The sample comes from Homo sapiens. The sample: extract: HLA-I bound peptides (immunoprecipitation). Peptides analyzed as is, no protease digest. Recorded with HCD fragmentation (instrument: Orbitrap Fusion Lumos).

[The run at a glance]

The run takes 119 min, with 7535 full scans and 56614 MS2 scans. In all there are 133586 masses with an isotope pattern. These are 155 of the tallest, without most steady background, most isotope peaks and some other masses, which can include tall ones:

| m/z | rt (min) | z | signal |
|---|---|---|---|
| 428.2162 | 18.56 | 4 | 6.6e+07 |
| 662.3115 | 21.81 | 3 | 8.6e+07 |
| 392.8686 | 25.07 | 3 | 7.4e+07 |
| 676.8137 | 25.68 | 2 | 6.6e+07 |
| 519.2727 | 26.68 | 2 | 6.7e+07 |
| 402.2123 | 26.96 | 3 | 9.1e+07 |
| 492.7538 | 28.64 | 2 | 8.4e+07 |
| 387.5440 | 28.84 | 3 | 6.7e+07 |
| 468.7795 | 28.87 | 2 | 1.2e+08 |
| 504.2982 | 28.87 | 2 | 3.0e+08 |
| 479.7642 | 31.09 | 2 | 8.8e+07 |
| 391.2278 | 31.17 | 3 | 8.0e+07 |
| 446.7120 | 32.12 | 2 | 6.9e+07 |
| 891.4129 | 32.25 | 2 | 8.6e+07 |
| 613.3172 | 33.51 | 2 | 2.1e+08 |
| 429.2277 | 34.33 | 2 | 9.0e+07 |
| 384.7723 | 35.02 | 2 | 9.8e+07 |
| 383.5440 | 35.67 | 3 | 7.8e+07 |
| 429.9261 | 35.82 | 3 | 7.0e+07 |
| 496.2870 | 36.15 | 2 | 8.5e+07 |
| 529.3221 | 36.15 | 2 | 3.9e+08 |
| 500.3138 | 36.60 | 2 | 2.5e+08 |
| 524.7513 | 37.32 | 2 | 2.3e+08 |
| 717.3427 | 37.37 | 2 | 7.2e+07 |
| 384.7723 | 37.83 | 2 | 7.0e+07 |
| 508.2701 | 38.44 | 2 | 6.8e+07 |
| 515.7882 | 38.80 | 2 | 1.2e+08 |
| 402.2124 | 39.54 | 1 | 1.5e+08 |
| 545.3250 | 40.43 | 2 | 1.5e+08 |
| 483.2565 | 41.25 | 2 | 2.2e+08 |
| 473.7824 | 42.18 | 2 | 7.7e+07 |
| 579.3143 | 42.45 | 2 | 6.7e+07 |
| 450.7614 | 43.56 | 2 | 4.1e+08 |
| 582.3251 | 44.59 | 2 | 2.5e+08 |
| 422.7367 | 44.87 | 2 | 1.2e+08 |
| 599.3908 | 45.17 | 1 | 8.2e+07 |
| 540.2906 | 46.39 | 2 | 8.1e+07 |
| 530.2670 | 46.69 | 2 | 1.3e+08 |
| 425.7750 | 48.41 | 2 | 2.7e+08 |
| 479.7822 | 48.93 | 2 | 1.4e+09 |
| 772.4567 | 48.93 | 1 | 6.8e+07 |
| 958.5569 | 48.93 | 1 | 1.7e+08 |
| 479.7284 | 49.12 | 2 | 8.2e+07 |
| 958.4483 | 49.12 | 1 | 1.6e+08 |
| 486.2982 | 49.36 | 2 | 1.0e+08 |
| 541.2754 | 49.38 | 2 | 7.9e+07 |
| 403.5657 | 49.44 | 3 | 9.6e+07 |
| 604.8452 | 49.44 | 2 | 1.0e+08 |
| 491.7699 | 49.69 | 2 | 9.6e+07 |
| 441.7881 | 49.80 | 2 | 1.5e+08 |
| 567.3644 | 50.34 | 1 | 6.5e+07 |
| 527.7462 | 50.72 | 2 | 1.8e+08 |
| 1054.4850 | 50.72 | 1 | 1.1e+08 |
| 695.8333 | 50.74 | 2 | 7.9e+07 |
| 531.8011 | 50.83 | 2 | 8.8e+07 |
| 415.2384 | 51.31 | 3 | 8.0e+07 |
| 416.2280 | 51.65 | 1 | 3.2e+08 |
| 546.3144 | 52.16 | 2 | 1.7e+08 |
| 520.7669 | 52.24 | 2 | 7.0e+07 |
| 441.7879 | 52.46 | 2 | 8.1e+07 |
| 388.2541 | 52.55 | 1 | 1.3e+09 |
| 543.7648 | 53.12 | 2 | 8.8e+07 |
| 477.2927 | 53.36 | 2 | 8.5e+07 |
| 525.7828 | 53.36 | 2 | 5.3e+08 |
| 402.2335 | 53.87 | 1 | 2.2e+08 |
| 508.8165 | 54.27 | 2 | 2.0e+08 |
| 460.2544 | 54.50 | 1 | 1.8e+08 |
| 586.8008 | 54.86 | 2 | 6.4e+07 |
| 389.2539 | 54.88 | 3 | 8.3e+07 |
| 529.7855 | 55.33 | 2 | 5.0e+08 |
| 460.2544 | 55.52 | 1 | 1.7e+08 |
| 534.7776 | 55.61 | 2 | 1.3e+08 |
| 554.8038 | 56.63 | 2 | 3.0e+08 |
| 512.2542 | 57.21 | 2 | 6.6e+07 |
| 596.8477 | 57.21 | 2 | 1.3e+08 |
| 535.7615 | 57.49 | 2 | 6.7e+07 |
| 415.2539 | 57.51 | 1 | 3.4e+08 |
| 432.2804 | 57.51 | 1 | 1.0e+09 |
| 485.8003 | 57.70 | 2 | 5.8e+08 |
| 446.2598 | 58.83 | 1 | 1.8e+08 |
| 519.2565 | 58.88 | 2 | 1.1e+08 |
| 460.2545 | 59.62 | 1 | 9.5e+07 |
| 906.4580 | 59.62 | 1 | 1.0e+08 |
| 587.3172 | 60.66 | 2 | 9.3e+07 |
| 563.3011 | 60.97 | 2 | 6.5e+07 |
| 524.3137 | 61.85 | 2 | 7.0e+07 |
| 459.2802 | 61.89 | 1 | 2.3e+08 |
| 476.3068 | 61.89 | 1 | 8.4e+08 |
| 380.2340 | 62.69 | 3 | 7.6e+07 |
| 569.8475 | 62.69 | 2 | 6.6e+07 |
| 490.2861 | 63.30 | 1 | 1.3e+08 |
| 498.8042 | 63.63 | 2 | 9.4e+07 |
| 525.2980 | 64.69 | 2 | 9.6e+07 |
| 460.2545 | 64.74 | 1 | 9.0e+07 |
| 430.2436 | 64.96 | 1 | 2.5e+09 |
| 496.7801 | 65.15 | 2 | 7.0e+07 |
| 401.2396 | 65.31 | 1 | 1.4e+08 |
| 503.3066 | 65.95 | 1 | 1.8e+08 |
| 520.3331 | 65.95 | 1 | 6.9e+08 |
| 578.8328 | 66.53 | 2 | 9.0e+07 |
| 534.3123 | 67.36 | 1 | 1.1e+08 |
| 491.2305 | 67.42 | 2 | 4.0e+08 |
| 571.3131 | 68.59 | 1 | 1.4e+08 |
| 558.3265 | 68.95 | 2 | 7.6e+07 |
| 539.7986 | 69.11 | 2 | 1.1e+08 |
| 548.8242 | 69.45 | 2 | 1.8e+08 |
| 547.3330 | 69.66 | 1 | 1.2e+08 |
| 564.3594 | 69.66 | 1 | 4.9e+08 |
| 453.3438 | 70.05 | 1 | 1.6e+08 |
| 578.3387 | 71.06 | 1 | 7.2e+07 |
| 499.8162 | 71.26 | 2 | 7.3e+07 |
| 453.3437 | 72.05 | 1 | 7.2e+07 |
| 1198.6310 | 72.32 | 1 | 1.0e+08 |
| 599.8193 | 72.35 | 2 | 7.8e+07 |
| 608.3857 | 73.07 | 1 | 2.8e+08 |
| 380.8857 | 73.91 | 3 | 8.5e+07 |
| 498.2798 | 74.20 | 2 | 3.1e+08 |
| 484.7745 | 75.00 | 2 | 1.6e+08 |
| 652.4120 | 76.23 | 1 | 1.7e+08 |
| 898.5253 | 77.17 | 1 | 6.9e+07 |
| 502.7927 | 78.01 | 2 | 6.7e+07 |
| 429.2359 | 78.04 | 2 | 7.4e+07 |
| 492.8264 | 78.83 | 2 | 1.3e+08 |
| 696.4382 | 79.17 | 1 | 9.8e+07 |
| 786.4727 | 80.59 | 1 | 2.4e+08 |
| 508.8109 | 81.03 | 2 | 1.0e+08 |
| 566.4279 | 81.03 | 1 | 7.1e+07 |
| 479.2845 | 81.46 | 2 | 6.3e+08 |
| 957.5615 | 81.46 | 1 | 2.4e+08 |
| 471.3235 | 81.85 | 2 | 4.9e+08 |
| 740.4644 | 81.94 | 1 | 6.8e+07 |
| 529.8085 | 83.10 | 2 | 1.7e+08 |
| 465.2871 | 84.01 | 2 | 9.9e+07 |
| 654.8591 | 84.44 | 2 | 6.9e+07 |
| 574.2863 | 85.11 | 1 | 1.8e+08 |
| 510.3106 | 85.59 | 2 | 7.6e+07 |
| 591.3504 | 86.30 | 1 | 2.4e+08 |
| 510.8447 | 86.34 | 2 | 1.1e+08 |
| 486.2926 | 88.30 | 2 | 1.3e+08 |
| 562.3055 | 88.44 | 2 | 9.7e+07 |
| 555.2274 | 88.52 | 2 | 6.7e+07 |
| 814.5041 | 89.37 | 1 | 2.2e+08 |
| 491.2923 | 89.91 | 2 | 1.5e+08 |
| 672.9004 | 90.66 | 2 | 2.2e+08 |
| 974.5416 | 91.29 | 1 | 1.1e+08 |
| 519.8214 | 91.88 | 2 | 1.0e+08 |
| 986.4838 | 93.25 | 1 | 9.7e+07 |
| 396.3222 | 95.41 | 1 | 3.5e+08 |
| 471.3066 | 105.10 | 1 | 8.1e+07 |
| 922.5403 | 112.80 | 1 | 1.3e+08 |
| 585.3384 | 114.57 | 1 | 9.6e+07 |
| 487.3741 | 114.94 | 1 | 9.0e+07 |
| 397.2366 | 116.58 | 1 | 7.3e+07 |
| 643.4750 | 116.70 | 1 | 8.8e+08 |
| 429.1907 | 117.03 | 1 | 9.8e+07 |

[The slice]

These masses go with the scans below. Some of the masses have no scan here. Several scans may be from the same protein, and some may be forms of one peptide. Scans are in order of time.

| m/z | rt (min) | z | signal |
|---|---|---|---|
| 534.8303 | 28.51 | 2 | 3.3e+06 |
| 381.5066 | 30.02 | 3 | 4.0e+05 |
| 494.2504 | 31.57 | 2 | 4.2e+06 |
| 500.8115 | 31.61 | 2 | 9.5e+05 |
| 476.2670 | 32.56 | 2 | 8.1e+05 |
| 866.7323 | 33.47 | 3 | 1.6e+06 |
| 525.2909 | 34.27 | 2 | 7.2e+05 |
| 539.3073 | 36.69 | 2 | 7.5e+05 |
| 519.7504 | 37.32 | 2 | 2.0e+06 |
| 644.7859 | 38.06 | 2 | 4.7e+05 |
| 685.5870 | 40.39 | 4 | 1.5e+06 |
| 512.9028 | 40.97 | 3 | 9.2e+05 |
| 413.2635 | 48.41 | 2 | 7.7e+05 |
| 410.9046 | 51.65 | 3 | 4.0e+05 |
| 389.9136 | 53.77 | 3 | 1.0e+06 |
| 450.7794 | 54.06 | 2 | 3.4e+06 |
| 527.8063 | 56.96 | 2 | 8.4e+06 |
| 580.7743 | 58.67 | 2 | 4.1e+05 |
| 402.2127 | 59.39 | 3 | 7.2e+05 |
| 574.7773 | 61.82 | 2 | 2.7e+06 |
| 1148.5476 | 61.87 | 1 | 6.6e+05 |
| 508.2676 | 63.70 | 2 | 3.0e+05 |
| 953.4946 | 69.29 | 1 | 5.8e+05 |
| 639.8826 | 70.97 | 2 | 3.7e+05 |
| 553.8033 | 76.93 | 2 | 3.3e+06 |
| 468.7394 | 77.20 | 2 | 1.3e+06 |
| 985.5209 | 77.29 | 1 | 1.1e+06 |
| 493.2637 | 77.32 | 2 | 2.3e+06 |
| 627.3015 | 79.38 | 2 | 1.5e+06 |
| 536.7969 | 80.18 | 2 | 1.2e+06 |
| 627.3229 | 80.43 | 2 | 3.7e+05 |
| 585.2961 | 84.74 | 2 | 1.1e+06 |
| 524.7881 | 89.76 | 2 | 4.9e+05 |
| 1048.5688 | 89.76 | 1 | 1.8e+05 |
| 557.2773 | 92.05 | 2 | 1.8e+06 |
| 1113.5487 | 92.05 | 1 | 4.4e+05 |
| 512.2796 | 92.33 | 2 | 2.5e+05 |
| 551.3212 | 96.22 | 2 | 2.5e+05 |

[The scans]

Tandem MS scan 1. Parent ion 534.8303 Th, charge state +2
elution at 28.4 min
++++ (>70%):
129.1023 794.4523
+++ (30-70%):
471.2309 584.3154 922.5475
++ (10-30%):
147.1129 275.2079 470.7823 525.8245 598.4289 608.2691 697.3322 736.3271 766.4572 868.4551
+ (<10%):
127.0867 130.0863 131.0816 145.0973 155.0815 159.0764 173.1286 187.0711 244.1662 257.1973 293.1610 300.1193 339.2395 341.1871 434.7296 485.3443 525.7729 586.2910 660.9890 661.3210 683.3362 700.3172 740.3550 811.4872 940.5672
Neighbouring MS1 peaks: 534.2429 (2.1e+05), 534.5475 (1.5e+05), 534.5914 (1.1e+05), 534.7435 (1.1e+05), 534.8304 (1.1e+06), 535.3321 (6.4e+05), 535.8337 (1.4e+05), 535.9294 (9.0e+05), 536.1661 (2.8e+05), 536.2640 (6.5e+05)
Call: RAQDLPLKK (0.99)
Peak assignments: y1-H2O = 129.1023 | y1-NH3 = 130.0863 | y1 = 147.1129 | y2-H2O = 257.1973 | y2 = 275.2079 | int. PLK = 339.2395 | b6++ = 341.1871 | b4 = 471.2309 | y4 = 485.3443 | precursor-H2O++ = 525.8245 | b5 = 584.3154 | y5 = 598.4289 | a7 = 766.4572 | b7 = 794.4523 | b8 = 922.5475

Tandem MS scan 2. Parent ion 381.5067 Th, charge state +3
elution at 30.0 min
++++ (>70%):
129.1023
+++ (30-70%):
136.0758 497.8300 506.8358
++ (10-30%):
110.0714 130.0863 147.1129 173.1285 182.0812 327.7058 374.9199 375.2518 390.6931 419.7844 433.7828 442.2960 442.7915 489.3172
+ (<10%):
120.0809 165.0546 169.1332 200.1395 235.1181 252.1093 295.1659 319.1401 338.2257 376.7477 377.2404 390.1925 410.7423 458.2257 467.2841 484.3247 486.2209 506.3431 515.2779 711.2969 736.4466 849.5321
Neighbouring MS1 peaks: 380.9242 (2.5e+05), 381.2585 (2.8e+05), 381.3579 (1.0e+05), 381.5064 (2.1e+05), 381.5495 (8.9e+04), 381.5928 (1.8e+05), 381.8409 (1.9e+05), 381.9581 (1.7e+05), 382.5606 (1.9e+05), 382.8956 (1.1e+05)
Call: M[Oxidation]TNPHNHLY (0.99)
Peak assignments: H immonium = 110.0714 | Y immonium = 136.0758 | y1 = 182.0812 | y2 = 295.1659 | y6++ = 390.6931 | b6 = 711.2969

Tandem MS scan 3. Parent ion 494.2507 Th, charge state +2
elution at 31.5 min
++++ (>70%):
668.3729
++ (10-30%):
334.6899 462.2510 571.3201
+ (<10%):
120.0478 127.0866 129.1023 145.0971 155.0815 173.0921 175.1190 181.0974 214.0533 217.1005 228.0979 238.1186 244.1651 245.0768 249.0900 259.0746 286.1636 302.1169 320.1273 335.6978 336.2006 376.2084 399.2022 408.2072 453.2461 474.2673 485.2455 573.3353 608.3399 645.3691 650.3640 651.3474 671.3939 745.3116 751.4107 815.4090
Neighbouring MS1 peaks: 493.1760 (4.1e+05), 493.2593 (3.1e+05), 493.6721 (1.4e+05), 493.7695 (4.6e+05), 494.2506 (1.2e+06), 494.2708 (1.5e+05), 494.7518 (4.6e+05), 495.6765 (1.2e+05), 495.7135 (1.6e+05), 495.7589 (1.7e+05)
Call: ATM[Oxidation]PPAVER (0.99)
Peak assignments: a2 = 145.0971 | b2-H2O = 155.0815 | b2 = 173.0921 | y1 = 175.1190 | int. TM[Oxidation] = 249.0900 | y5++ = 286.1636 | b3-H2O = 302.1169 | b3 = 320.1273 | y6++ = 334.6899 | y7-CH4SO++ = 376.2084 | y7-H2O++ = 399.2022 | y7++ = 408.2072 | precursor-CH4SO++ = 462.2510 | y4 = 474.2673 | precursor-H2O++ = 485.2455 | y5 = 571.3201 | y6-H2O = 650.3640 | y6-NH3 = 651.3474 | y6 = 668.3729 | y7-CH4SO = 751.4107 | y7 = 815.4090

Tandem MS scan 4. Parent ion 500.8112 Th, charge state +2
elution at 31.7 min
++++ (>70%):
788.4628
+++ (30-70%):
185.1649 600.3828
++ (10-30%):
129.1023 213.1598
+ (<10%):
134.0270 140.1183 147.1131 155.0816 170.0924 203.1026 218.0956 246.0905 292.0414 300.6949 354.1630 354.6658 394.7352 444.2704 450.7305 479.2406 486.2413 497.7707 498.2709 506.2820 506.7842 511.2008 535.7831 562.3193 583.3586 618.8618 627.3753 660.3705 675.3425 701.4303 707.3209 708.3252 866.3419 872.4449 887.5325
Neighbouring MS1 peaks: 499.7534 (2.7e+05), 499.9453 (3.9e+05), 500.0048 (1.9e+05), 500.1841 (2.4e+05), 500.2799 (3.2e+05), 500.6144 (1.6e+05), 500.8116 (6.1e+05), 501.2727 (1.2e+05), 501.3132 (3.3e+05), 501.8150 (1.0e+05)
Call: LVSTPVRTK (0.99)
Peak assignments: y1-H2O = 129.1023 | y1 = 147.1131 | a2 = 185.1649 | b2 = 213.1598 | y5++ = 300.6949 | y7++ = 394.7352 | y8++ = 444.2704 | y5-NH3 = 583.3586 | y5 = 600.3828 | y6 = 701.4303 | y7 = 788.4628 | y8 = 887.5325

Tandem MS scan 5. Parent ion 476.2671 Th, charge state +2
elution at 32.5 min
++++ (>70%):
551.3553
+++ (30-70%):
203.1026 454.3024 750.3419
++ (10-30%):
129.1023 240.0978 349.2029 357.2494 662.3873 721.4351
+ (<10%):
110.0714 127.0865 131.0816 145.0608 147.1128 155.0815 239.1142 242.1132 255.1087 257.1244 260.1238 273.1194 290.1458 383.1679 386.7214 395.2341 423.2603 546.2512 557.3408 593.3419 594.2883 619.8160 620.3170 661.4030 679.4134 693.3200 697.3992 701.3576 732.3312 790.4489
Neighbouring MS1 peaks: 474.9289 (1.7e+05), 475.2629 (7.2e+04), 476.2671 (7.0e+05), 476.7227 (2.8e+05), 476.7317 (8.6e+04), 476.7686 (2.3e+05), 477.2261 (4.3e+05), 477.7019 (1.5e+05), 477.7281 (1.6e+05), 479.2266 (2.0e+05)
Call: QSGQPPLKP (0.99)
Peak assignments: int. SG = 145.0608 | b3-H2O = 255.1087 | b3 = 273.1194 | y3 = 357.2494 | b4-H2O = 383.1679 | y4 = 454.3024 | y5 = 551.3553 | y6-NH3 = 662.3873 | y6 = 679.4134

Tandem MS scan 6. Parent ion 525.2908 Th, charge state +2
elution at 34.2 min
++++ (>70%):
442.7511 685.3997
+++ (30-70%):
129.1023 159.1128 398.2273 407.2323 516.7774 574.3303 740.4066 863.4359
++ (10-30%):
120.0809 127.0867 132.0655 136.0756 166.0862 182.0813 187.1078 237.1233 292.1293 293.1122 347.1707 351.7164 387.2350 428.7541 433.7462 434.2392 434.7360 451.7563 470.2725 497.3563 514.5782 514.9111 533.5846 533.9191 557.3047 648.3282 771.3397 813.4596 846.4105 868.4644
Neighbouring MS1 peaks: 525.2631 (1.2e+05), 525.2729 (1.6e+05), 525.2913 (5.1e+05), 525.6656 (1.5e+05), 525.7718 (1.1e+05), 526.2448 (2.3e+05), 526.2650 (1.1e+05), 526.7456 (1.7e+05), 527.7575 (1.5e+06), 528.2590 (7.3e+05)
Call: RLAESKQAF (0.99)
Peak assignments: F immonium = 120.0809 | y1 = 166.0862 | y2 = 237.1233 | y3-H2O = 347.1707 | b7-H2O++ = 398.2273 | b7++ = 407.2323 | b8-H2O++ = 433.7462 | b8-NH3++ = 434.2392 | b8++ = 442.7511 | b4 = 470.2725 | precursor-NH3++ = 516.7774 | b5 = 557.3047 | b6 = 685.3997 | b7 = 813.4596

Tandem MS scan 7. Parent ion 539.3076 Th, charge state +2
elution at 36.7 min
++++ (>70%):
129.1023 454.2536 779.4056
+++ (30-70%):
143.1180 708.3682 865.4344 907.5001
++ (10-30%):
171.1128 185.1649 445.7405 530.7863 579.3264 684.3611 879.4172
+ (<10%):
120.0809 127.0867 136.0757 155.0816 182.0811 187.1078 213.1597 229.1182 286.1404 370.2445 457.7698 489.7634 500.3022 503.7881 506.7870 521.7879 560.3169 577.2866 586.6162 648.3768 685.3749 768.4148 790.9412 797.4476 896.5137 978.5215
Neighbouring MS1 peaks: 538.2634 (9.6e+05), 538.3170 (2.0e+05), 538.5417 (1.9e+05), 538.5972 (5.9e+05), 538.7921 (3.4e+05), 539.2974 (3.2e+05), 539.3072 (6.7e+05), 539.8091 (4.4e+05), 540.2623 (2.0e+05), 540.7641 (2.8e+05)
Call: AVKAELRQY (0.99)
Peak assignments: Y immonium = 136.0757 | a2 = 143.1180 | b2 = 171.1128 | y1 = 182.0811 | b4 = 370.2445 | y7-NH3++ = 445.7405 | y7++ = 454.2536 | y8++ = 503.7881 | y4 = 579.3264 | y5 = 708.3682 | y6 = 779.4056 | y7 = 907.5001

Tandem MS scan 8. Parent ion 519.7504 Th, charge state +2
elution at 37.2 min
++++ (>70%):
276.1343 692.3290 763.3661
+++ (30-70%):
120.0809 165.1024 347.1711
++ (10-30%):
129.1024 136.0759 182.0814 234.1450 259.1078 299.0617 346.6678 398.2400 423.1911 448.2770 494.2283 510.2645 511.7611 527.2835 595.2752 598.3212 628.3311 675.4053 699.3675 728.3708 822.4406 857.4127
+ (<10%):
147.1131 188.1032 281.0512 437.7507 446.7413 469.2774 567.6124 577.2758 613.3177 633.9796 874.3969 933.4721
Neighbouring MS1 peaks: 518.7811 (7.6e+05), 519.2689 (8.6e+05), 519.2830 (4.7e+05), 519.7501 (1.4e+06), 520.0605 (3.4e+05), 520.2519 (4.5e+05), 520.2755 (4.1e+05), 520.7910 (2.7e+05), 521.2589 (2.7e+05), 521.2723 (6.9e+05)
Call: FQAPTAKEM[Oxidation] (0.99)
Peak assignments: F immonium = 120.0809 | b2-NH3 = 259.1078 | b2 = 276.1343 | y6++ = 346.6678 | b3 = 347.1711 | int. PTAK = 398.2400 | y3 = 423.1911 | y4 = 494.2283 | int. PTAKE = 527.2835 | y5 = 595.2752 | y6-CH4SO = 628.3311 | y6 = 692.3290 | y7-CH4SO = 699.3675 | y7 = 763.3661 | y8-NH3 = 874.3969

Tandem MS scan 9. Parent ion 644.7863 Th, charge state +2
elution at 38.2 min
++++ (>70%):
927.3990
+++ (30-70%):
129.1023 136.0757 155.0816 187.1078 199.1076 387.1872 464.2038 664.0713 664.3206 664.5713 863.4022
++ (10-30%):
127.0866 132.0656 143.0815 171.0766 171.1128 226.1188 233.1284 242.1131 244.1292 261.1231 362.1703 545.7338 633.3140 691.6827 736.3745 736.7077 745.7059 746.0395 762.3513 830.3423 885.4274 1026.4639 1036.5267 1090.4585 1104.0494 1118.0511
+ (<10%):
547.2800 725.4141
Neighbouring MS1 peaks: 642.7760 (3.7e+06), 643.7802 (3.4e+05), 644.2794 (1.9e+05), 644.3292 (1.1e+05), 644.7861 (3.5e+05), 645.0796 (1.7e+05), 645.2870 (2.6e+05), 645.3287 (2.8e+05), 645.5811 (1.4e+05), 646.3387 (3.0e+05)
Call: TPYPGVQNHEM[Oxidation] (0.90)
Peak assignments: Y immonium = 136.0757 | a2 = 171.1128 | b2 = 199.1076 | b3 = 362.1703 | y8++ = 464.2038 | y9++ = 545.7338 | y7 = 830.3423 | y8-CH4SO = 863.4022 | y8 = 927.3990 | y9-CH4SO = 1026.4639 | y9 = 1090.4585

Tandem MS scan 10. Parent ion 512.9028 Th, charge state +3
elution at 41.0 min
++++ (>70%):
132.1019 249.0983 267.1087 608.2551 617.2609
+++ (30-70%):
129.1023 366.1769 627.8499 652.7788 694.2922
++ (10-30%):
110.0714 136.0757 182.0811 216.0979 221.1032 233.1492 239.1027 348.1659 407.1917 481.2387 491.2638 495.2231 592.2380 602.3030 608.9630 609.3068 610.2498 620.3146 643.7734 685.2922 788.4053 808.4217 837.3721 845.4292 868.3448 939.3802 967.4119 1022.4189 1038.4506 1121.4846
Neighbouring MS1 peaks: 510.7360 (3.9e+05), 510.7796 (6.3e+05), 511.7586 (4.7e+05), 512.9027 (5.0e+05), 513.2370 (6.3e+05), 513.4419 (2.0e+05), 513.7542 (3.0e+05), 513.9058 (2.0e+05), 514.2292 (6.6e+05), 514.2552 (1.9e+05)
Call: none found

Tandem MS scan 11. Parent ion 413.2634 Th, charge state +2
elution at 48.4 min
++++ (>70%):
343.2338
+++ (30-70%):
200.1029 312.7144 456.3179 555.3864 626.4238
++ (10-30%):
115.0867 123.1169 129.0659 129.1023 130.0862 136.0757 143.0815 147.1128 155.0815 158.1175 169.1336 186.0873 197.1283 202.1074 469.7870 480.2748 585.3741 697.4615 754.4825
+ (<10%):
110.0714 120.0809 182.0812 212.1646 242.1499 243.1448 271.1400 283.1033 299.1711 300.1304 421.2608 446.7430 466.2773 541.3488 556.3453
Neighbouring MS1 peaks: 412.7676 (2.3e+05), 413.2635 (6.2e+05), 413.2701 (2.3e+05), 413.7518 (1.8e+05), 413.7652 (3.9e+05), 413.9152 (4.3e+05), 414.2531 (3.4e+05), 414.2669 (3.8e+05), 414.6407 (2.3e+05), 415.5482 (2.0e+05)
Call: AGAAVLPVK (0.99)
Peak assignments: int. AA-CO = 115.0867 | b2 = 129.0659 | y1-H2O = 129.1023 | y1-NH3 = 130.0862 | int. AA = 143.0815 | y1 = 147.1128 | int. PV-CO = 169.1336 | int. PV = 197.1283 | b3 = 200.1029 | int. AAV = 242.1499 | a4 = 243.1448 | b4 = 271.1400 | int. GAAV = 299.1711 | y3 = 343.2338 | y4 = 456.3179 | y5 = 555.3864 | y6 = 626.4238 | y7 = 697.4615 | y8 = 754.4825

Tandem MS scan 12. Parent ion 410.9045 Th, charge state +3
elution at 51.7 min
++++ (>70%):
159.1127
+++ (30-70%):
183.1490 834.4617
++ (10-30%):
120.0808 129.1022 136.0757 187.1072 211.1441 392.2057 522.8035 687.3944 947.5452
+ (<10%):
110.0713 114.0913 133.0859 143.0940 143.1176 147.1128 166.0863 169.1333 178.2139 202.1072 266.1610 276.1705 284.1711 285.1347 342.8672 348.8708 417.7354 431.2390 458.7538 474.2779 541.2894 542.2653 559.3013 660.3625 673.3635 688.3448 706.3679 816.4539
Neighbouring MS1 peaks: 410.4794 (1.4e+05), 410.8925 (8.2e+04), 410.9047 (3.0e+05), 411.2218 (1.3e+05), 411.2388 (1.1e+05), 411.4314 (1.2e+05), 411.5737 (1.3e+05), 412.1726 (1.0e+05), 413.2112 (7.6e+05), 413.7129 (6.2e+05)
Call: SVPIFKQFHK (0.99)
Peak assignments: H immonium = 110.0713 | F immonium = 120.0808 | y1-H2O = 129.1022 | y1 = 147.1128 | a2 = 159.1127 | int. PI-CO = 183.1490 | b2 = 187.1072 | int. PI = 211.1441 | y2-H2O = 266.1610 | int. FK = 276.1705 | y2 = 284.1711 | int. FH = 285.1347 | y8+++ = 348.8708 | y6++ = 417.7354 | y3 = 431.2390 | b8++ = 474.2779 | y8++ = 522.8035 | y4-H2O = 541.2894 | y4-NH3 = 542.2653 | y4 = 559.3013 | y5 = 687.3944 | y6 = 834.4617 | b8 = 947.5452

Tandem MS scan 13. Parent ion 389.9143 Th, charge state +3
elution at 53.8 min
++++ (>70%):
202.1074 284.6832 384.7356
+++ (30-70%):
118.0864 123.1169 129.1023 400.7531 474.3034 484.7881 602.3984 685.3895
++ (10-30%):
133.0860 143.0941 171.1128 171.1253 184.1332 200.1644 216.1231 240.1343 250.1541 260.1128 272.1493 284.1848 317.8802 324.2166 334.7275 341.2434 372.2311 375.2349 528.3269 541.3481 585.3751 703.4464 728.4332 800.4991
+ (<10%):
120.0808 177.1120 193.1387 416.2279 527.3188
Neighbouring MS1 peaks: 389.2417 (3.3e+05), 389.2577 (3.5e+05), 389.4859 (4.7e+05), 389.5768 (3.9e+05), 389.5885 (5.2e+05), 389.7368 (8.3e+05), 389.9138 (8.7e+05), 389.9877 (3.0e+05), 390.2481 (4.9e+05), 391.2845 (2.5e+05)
Call: unassigned

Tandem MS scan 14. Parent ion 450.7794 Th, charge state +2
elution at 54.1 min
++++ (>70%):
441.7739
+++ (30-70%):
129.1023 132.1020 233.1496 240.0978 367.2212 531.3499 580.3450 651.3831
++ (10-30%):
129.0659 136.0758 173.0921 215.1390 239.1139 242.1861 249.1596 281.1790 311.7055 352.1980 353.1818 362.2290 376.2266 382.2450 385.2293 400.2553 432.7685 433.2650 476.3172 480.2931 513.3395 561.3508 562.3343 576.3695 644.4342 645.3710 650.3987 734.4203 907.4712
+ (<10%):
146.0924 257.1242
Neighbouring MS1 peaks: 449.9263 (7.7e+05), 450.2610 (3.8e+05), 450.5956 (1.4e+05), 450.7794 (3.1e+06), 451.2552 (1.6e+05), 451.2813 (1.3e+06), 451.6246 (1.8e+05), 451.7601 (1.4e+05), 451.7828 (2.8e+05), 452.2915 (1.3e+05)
Call: QQIKVATL (0.99)
Peak assignments: y1 = 132.1020 | int. AT = 173.0921 | y2-H2O = 215.1390 | y2 = 233.1496 | b2-H2O = 239.1139 | b2-NH3 = 240.0978 | int. IK = 242.1861 | b2 = 257.1242 | b3-H2O = 352.1980 | b3-NH3 = 353.1818 | b7-H2O++ = 376.2266 | b7++ = 385.2293 | int. KVAT = 400.2553 | precursor-H2O++ = 441.7739 | b4-H2O = 480.2931 | y5-H2O = 513.3395 | y5 = 531.3499 | b5-NH3 = 580.3450 | y6 = 644.4342 | b6-H2O = 650.3987 | b6-NH3 = 651.3831

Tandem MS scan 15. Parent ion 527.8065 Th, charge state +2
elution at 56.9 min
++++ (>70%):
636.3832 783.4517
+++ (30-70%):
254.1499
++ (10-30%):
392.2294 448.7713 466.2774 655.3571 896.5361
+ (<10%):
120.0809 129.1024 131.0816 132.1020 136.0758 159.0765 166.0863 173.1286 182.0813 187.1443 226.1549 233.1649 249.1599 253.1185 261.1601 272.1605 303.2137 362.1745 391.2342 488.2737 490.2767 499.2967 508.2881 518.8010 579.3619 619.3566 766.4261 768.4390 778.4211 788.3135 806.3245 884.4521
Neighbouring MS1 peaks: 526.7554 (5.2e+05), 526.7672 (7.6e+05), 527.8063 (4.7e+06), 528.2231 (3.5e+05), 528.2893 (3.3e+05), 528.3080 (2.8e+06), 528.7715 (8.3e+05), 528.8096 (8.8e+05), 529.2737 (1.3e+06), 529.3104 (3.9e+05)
Call: GTIFGIYRK (0.99)
Peak assignments: F immonium = 120.0809 | y1-H2O = 129.1024 | a2 = 131.0816 | Y immonium = 136.0758 | b2 = 159.0765 | int. IF-CO = 233.1649 | b3-H2O = 254.1499 | int. IF = 261.1601 | b3 = 272.1605 | y2 = 303.2137 | y6++ = 392.2294 | y7++ = 448.7713 | y3 = 466.2774 | int. GIYR = 490.2767 | y8++ = 499.2967 | precursor-H2O++ = 518.8010 | y4 = 579.3619 | y5-NH3 = 619.3566 | y5 = 636.3832 | y6-NH3 = 766.4261 | y6 = 783.4517 | y7 = 896.5361

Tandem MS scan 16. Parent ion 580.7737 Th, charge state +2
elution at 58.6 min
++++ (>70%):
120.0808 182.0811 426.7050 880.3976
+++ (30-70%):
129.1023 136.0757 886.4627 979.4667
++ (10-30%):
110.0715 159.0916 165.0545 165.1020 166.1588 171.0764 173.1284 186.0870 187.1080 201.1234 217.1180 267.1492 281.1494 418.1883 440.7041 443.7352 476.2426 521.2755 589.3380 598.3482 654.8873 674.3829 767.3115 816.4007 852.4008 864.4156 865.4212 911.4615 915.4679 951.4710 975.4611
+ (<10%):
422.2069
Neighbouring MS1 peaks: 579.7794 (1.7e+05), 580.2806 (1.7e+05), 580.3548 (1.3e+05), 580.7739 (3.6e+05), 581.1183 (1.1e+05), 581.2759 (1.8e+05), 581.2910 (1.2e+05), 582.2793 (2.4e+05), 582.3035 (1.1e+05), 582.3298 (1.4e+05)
Call: GQM[Oxidation]DRYLVY (0.99)
Peak assignments: Y immonium = 136.0757 | y1 = 182.0811 | b2 = 186.0870 | y2 = 281.1494 | b7++ = 440.7041 | b6 = 767.3115 | b7-CH4SO = 816.4007 | a7 = 852.4008 | b7 = 880.3976 | y7-CH4SO = 911.4615 | b8-CH4SO = 915.4679 | a8 = 951.4710 | y7 = 975.4611 | b8 = 979.4667

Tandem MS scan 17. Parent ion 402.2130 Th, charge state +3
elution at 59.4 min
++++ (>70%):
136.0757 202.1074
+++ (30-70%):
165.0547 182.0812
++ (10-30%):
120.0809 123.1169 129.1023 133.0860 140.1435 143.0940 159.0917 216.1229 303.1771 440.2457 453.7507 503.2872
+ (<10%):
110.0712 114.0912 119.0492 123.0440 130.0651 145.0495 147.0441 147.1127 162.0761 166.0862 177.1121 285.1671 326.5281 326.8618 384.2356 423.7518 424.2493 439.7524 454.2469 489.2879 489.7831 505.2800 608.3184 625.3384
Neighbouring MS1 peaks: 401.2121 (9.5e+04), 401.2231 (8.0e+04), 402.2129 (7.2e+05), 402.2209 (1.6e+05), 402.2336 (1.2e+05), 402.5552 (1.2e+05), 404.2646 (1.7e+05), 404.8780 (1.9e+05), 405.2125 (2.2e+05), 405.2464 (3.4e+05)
Call: KLKEFVDYY (0.60); something else (0.40)
Peak assignments: F immonium = 120.0809 | Y immonium = 136.0757 | y1 = 182.0812

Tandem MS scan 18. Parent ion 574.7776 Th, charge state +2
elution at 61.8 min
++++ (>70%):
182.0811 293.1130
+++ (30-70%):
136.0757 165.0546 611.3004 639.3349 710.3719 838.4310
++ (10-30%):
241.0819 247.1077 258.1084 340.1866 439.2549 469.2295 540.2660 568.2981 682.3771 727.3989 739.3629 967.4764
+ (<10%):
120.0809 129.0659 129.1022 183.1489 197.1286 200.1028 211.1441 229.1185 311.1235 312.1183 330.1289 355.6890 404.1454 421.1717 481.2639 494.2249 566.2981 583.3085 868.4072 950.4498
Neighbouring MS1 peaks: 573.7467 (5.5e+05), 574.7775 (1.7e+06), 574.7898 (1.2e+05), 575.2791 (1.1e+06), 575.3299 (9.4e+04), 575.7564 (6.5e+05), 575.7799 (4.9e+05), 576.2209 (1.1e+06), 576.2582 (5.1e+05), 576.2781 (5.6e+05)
Call: VPLEEAAQEY (0.98)
Peak assignments: Y immonium = 136.0757 | y1 = 182.0811 | int. PL-CO = 183.1489 | b2 = 197.1286 | int. AQ = 200.1028 | int. PL = 211.1441 | int. QE = 258.1084 | y2-H2O = 293.1130 | y2 = 311.1235 | int. EEA-H2O = 312.1183 | int. EEA = 330.1289 | int. PLE = 340.1866 | y3-H2O = 421.1717 | b4 = 439.2549 | int. PLEE = 469.2295 | int. PLEEA = 540.2660 | b5 = 568.2981 | int. PLEEAA = 611.3004 | b6 = 639.3349 | a7 = 682.3771 | b7 = 710.3719 | b8 = 838.4310 | b9-NH3 = 950.4498 | b9 = 967.4764

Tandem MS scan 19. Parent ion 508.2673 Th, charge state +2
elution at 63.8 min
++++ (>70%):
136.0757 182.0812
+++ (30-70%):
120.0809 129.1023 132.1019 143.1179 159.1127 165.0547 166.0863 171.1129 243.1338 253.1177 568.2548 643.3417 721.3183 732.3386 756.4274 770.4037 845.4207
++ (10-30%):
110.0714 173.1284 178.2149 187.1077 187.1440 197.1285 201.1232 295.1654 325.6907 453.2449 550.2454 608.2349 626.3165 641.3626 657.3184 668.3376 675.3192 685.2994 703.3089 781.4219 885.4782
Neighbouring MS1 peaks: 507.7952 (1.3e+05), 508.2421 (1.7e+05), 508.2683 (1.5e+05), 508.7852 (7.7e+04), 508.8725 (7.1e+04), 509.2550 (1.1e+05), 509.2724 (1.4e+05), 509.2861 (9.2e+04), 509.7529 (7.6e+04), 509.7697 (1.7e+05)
Call: AVLGFAM[Oxidation]YK (0.90)
Peak assignments: F immonium = 120.0809 | y1-H2O = 129.1023 | Y immonium = 136.0757 | a2 = 143.1179 | b2 = 171.1129 | y6-CH4SO = 668.3376 | y5 = 675.3192 | y6 = 732.3386 | y7-CH4SO = 781.4219 | y7 = 845.4207

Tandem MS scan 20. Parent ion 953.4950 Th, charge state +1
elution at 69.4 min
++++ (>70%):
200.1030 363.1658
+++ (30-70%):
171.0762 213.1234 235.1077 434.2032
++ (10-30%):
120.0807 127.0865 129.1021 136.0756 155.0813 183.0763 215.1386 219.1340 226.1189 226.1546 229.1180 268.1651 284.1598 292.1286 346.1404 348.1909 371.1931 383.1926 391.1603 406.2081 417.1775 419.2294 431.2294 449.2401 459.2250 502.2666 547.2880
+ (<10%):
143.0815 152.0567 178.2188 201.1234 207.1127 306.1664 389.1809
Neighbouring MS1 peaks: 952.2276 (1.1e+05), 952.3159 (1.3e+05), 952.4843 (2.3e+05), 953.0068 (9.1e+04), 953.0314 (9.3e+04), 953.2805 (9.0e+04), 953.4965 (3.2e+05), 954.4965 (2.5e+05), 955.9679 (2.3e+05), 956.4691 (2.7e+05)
Call: AQYALTSSL (0.95)
Peak assignments: Y immonium = 136.0756 | b2 = 200.1030 | y2-H2O = 201.1234 | y2 = 219.1340 | y3 = 306.1664 | int. YAL = 348.1909 | b3 = 363.1658 | a4 = 406.2081 | b4-NH3 = 417.1775 | b4 = 434.2032 | int. YALT = 449.2401 | b5 = 547.2880

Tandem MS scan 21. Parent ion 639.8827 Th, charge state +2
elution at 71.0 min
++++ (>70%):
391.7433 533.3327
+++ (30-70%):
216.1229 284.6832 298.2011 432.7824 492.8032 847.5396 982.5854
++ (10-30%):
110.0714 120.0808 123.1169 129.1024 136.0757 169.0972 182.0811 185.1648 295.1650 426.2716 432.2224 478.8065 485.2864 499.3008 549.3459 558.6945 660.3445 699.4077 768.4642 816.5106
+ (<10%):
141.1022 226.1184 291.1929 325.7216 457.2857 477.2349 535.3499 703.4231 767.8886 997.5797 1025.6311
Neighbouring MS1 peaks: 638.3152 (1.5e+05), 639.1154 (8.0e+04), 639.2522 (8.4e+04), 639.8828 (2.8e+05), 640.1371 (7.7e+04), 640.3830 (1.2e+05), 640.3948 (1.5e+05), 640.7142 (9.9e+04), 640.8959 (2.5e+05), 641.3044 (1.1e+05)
Call: APLGPKGLIHLY (0.90)
Peak assignments: H immonium = 110.0714 | Y immonium = 136.0757 | a2 = 141.1022 | b2 = 169.0972 | y1 = 182.0811 | y2 = 295.1650 | y3 = 432.2224 | b10++ = 492.8032 | b11++ = 549.3459 | b9 = 847.5396 | y9 = 997.5797

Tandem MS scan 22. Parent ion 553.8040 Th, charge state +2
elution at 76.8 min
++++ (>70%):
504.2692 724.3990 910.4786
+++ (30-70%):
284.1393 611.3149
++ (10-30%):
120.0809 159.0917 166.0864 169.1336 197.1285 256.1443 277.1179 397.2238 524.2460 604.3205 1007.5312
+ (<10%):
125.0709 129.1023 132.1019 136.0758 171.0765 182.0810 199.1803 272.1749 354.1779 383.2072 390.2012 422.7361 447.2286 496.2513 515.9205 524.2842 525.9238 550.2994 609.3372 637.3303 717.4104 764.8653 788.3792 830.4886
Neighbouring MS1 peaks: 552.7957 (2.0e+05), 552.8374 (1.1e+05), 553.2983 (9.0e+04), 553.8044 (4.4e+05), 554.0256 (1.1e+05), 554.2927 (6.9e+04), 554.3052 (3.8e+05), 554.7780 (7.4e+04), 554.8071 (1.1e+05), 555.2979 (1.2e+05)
Call: VPWLSSVRY (0.99)
Peak assignments: Y immonium = 136.0758 | W immonium = 159.0917 | a2 = 169.1336 | y1 = 182.0810 | b2 = 197.1285 | int. PW-CO = 256.1443 | int. PW = 284.1393 | b3 = 383.2072 | int. PWL = 397.2238 | y7-NH3++ = 447.2286 | y8++ = 504.2692 | y4 = 524.2842 | y5 = 611.3149 | y6 = 724.3990 | y7 = 910.4786 | y8 = 1007.5312

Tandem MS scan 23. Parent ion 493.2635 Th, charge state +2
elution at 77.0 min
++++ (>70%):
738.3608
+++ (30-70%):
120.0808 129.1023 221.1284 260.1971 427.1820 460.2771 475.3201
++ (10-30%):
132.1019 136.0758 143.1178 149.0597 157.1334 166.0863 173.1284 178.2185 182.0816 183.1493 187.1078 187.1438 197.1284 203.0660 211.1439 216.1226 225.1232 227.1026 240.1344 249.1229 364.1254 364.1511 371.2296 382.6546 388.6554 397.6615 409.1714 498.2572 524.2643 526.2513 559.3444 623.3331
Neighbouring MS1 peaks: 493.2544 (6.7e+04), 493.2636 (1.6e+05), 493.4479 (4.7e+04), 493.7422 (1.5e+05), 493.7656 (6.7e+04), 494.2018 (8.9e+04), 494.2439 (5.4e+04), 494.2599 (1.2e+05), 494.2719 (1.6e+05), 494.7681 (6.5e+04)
Call: [Gln->pyro-Glu]-QLSDVAEKL (0.99)
Peak assignments: y1 = 132.1019 | a2 = 197.1284 | b2 = 225.1232 | y2 = 260.1971 | y3-H2O = 371.2296 | b4-H2O = 409.1714 | b4 = 427.1820 | y4 = 460.2771 | a5 = 498.2572 | b5 = 526.2513 | y5 = 559.3444

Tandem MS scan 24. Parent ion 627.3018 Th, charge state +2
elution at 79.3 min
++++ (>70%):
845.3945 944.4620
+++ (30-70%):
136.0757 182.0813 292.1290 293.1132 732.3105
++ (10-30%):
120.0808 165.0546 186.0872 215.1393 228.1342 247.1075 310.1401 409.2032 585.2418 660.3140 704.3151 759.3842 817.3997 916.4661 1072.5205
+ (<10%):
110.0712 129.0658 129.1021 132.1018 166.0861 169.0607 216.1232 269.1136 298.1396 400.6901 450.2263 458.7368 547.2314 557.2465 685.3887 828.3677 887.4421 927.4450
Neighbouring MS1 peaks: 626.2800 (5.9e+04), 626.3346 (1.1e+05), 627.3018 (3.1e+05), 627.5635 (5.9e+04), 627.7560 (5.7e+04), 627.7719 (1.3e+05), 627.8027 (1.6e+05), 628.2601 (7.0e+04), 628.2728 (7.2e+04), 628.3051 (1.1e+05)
Call: GQFDHFLVQY (0.99)
Peak assignments: H immonium = 110.0712 | F immonium = 120.0808 | Y immonium = 136.0757 | b2-NH3 = 169.0607 | y1 = 182.0813 | b2 = 186.0872 | int. VQ = 228.1342 | y2-H2O = 292.1290 | y2-NH3 = 293.1132 | y2 = 310.1401 | int. FDHF = 547.2314 | a5 = 557.2465 | b5 = 585.2418 | a6 = 704.3151 | b6 = 732.3105 | a7 = 817.3997 | b7-NH3 = 828.3677 | b7 = 845.3945 | a8 = 916.4661 | b8-NH3 = 927.4450 | b8 = 944.4620 | b9 = 1072.5205

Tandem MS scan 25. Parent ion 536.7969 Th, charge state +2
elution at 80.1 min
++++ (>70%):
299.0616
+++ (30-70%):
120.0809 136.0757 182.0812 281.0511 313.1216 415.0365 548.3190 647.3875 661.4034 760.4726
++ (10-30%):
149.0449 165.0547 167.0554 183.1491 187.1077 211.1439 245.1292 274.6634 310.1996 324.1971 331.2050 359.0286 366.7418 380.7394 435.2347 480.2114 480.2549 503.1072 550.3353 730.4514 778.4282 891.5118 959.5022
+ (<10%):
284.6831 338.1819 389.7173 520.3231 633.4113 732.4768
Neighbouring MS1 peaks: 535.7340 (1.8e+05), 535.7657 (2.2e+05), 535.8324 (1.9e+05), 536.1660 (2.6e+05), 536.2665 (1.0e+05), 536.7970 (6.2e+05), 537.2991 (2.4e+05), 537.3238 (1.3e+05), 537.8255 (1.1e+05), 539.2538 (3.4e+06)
Call: LPLSHLVMY (0.99)
Peak assignments: Y immonium = 136.0757 | y1 = 182.0812 | a2 = 183.1491 | b2 = 211.1439 | b5++ = 274.6634 | y2 = 313.1216 | b6++ = 331.2050 | int. LSH = 338.1819 | b7++ = 380.7394 | int. PLSH = 435.2347 | y8++ = 480.2549 | a5 = 520.3231 | b5 = 548.3190 | a6 = 633.4113 | int. PLSHLV = 647.3875 | b6 = 661.4034 | a7 = 732.4768 | b7 = 760.4726 | b8 = 891.5118 | y8 = 959.5022

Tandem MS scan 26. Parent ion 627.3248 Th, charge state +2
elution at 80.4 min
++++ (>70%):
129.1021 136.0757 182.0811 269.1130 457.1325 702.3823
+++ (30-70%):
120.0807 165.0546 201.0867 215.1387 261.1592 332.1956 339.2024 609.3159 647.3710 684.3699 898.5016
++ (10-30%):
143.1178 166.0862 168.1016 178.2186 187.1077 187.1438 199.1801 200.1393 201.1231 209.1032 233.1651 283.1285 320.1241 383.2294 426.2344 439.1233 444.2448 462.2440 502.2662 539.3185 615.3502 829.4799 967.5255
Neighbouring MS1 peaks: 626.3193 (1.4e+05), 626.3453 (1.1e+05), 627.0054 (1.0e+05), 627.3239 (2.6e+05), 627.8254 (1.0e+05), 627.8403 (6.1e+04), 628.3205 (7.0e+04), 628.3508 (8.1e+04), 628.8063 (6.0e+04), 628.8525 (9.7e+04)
Call: YPLQISPVSSY (0.99)
Peak assignments: Y immonium = 136.0757 | y1 = 182.0811 | y2 = 269.1130 | int. PLQ = 339.2024 | int. QISP = 426.2344 | b4 = 502.2662 | int. PLQIS = 539.3185 | b5 = 615.3502 | b6-H2O = 684.3699 | b6 = 702.3823 | b8 = 898.5016 | b9-H2O = 967.5255

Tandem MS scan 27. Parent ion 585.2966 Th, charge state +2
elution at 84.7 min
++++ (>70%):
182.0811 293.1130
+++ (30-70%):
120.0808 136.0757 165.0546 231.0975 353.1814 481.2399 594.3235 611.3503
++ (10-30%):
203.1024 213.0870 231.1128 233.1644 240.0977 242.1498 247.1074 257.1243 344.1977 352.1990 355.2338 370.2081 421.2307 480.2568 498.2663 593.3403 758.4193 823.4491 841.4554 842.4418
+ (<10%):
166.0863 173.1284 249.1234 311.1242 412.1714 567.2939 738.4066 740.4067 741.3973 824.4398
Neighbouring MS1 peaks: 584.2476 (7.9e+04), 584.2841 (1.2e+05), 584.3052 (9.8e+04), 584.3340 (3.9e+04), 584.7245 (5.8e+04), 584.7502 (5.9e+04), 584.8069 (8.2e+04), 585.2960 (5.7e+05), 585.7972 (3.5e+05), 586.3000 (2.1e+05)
Call: QQLQLFTEY (0.99)
Peak assignments: F immonium = 120.0808 | Y immonium = 136.0757 | y1 = 182.0811 | int. TE-CO = 203.1024 | int. TE-H2O = 213.0870 | int. TE = 231.0975 | int. FT-H2O = 231.1128 | b2-NH3 = 240.0977 | int. QL = 242.1498 | int. FT = 249.1234 | b2 = 257.1243 | y2-H2O = 293.1130 | y2 = 311.1242 | b3-H2O = 352.1990 | b3-NH3 = 353.1814 | int. LQL = 355.2338 | b3 = 370.2081 | y3 = 412.1714 | b4-H2O = 480.2568 | b4-NH3 = 481.2399 | b4 = 498.2663 | b5-H2O = 593.3403 | b5-NH3 = 594.3235 | b5 = 611.3503 | b6-H2O = 740.4067 | b6-NH3 = 741.3973 | b6 = 758.4193 | b7-H2O = 841.4554 | b7-NH3 = 842.4418

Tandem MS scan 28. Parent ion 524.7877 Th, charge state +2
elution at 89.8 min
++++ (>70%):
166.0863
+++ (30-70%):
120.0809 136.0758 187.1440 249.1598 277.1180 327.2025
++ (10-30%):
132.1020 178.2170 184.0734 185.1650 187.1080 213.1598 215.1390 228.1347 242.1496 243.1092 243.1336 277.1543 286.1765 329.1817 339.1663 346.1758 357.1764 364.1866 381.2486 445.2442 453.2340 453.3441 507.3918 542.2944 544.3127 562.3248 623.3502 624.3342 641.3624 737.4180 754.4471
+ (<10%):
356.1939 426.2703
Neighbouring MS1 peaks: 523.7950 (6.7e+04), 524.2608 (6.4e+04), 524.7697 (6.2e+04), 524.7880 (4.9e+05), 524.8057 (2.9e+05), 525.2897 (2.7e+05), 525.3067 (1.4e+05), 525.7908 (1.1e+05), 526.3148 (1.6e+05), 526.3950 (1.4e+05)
Call: VLNVTNLEF (0.99)
Peak assignments: F immonium = 120.0809 | y1 = 166.0863 | a2 = 185.1650 | b2 = 213.1598 | y2-H2O = 277.1180 | b3 = 327.2025 | int. TNL = 329.1817 | int. NLE-H2O = 339.1663 | int. NLE = 357.1764 | b4 = 426.2703 | b6-H2O = 623.3502 | b6-NH3 = 624.3342 | b6 = 641.3624 | b7-NH3 = 737.4180 | b7 = 754.4471

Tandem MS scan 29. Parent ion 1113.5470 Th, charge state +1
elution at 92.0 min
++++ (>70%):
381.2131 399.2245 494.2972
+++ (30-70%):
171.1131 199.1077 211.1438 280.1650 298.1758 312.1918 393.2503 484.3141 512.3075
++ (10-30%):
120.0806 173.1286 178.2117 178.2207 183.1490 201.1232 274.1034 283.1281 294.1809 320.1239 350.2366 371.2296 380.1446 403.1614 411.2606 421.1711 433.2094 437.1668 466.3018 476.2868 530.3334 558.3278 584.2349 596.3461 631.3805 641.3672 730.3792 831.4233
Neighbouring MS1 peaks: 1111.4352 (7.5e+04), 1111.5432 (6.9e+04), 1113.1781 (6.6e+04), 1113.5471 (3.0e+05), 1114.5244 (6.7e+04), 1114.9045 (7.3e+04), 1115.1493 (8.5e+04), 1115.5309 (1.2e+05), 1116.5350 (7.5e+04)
Call: TPLSLFGDTY (0.99)
Peak assignments: F immonium = 120.0806 | a2 = 171.1131 | b2 = 199.1077 | int. GDT = 274.1034 | int. PLS-H2O = 280.1650 | y2 = 283.1281 | int. PLS = 298.1758 | b3 = 312.1918 | int. FGD = 320.1239 | a4 = 371.2296 | y3-H2O = 380.1446 | b4 = 399.2245 | int. PLSL = 411.2606 | int. FGDT = 421.1711 | int. LFGD = 433.2094 | y4-H2O = 437.1668 | a5 = 484.3141 | b5-H2O = 494.2972 | b5 = 512.3075 | int. PLSLF = 558.3278 | y5-H2O = 584.2349 | b6-H2O = 641.3672 | b8 = 831.4233

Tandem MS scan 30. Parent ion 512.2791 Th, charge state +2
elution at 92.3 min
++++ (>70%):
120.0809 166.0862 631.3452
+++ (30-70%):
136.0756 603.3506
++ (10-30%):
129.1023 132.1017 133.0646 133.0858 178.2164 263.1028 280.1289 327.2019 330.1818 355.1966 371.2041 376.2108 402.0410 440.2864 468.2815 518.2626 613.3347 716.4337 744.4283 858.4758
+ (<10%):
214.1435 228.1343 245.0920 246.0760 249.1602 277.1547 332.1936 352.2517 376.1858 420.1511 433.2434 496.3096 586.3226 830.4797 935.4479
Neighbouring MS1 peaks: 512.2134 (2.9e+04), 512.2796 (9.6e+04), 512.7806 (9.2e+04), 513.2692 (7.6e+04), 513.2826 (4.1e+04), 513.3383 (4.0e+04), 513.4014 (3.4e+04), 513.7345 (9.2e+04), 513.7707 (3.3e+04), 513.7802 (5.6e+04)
Call: LPTGVYLNF (0.95)
Peak assignments: F immonium = 120.0809 | Y immonium = 136.0756 | y1 = 166.0862 | int. LN = 228.1343 | int. YL-CO = 249.1602 | y2-NH3 = 263.1028 | int. YL = 277.1547 | y2 = 280.1289 | int. PTGV = 355.1966 | y3-NH3 = 376.1858 | int. GVYL = 433.2434 | a5 = 440.2864 | b5 = 468.2815 | int. PTGVY = 518.2626 | a6 = 603.3506 | b6-H2O = 613.3347 | b6 = 631.3452 | a7 = 716.4337 | b7 = 744.4283 | a8 = 830.4797 | b8 = 858.4758

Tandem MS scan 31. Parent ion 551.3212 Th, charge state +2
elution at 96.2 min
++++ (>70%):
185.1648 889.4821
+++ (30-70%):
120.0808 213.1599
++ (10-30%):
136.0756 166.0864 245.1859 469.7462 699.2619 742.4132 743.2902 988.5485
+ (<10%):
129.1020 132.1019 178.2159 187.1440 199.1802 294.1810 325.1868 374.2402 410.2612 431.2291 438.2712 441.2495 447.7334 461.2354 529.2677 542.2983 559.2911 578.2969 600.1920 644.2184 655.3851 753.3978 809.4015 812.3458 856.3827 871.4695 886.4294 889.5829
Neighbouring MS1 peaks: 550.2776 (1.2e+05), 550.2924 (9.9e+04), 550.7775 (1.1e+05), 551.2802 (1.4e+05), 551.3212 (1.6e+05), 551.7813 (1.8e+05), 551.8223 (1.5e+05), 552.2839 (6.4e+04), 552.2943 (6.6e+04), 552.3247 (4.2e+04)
Call: IVFSLTFFK (0.99)
Peak assignments: F immonium = 120.0808 | y1-H2O = 129.1020 | a2 = 185.1648 | b2 = 213.1599 | y2 = 294.1810 | y3 = 441.2495 | y4 = 542.2983 | y5 = 655.3851 | y6 = 742.4132 | y7-H2O = 871.4695 | y7 = 889.4821 | y8 = 988.5485

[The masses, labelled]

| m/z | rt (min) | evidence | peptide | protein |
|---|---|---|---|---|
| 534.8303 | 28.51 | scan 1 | RAQDLPLKK | ESYT1 |
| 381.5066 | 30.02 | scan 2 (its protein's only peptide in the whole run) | M[Oxidation]TNPHNHLY | EMC2 (rests on one peptide) |
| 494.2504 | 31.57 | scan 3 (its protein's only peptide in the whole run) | ATM[Oxidation]PPAVER | DDX23 (rests on one peptide) |
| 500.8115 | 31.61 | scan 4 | LVSTPVRTK | NCOR1 |
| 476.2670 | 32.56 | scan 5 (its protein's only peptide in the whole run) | QSGQPPLKP | USP31 (rests on one peptide) |
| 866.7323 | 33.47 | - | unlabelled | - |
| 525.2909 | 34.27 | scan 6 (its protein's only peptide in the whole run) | RLAESKQAF | ARFRP1 (rests on one peptide) |
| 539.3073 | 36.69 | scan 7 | AVKAELRQY | PPP2R1A |
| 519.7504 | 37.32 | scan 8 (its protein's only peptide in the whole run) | FQAPTAKEM[Oxidation] | PSD4 (rests on one peptide) |
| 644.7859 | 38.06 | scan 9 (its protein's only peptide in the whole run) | TPYPGVQNHEM[Oxidation] | MERTK (rests on one peptide) |
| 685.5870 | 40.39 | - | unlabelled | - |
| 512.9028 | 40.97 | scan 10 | unlabelled | - |
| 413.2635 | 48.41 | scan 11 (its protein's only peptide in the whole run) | AGAAVLPVK | SUZ12 (rests on one peptide) |
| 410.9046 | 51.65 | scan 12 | SVPIFKQFHK | HDLBP |
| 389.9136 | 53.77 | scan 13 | unlabelled | - |
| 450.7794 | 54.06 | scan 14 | QQIKVATL | HDLBP |
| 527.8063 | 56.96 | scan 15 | GTIFGIYRK | FBP1 |
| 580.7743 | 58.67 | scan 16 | GQM[Oxidation]DRYLVY | RNF213 |
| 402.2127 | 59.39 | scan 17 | KLKEFVDYY (uncertain) | PHF2, if the peptide is right |
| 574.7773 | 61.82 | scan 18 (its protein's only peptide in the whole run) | VPLEEAAQEY | TRIM21 (rests on one peptide) |
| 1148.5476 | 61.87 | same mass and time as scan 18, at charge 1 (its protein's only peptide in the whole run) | VPLEEAAQEY | TRIM21 (rests on one peptide) |
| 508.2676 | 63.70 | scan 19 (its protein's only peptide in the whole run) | AVLGFAM[Oxidation]YK | RHOT1 (rests on one peptide) |
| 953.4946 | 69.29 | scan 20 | AQYALTSSL | TNXB |
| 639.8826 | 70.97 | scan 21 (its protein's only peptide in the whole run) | APLGPKGLIHLY | APBB1 (rests on one peptide) |
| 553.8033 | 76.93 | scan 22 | VPWLSSVRY | MAP3K8 |
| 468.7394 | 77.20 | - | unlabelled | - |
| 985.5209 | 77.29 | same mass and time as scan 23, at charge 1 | [Gln->pyro-Glu]-QLSDVAEKL | RNF213 |
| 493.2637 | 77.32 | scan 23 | [Gln->pyro-Glu]-QLSDVAEKL | RNF213 |
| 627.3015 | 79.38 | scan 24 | GQFDHFLVQY | TNXB |
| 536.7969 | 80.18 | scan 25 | LPLSHLVMY | RNF213 |
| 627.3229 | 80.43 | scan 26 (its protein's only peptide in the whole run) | YPLQISPVSSY | IRF2 (rests on one peptide) |
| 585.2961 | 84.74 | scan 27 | QQLQLFTEY | ATL3 |
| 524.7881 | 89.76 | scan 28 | VLNVTNLEF | PHF2 |
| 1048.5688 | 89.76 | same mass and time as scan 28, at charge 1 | VLNVTNLEF | PHF2 |
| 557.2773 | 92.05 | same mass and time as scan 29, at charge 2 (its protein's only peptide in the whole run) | TPLSLFGDTY | HAAO (rests on one peptide) |
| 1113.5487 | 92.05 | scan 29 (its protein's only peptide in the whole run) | TPLSLFGDTY | HAAO (rests on one peptide) |
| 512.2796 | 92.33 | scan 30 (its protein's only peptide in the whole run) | LPTGVYLNF | PIK3CD (rests on one peptide) |
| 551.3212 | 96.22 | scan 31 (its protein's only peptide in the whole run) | IVFSLTFFK | MICOS10 (rests on one peptide) |

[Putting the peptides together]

- Scans 12 and 14: 2 peptides of Vigilin (HDLBP, Q00341). These scans cover residues 22-29 and 585-594 of its 1268 residues.
- Scans 16, 23 and 25: 3 peptides of E3 ubiquitin-protein ligase RNF213 (RNF213, Q63HN8). These scans cover residues 765-773, 2584-2592 and 4322-4330 of its 5207 residues.
- Scans 20 and 24: 2 peptides of Tenascin-X (TNXB, P22105). These scans cover residues 4-12 and 2012-2021 of its 4244 residues.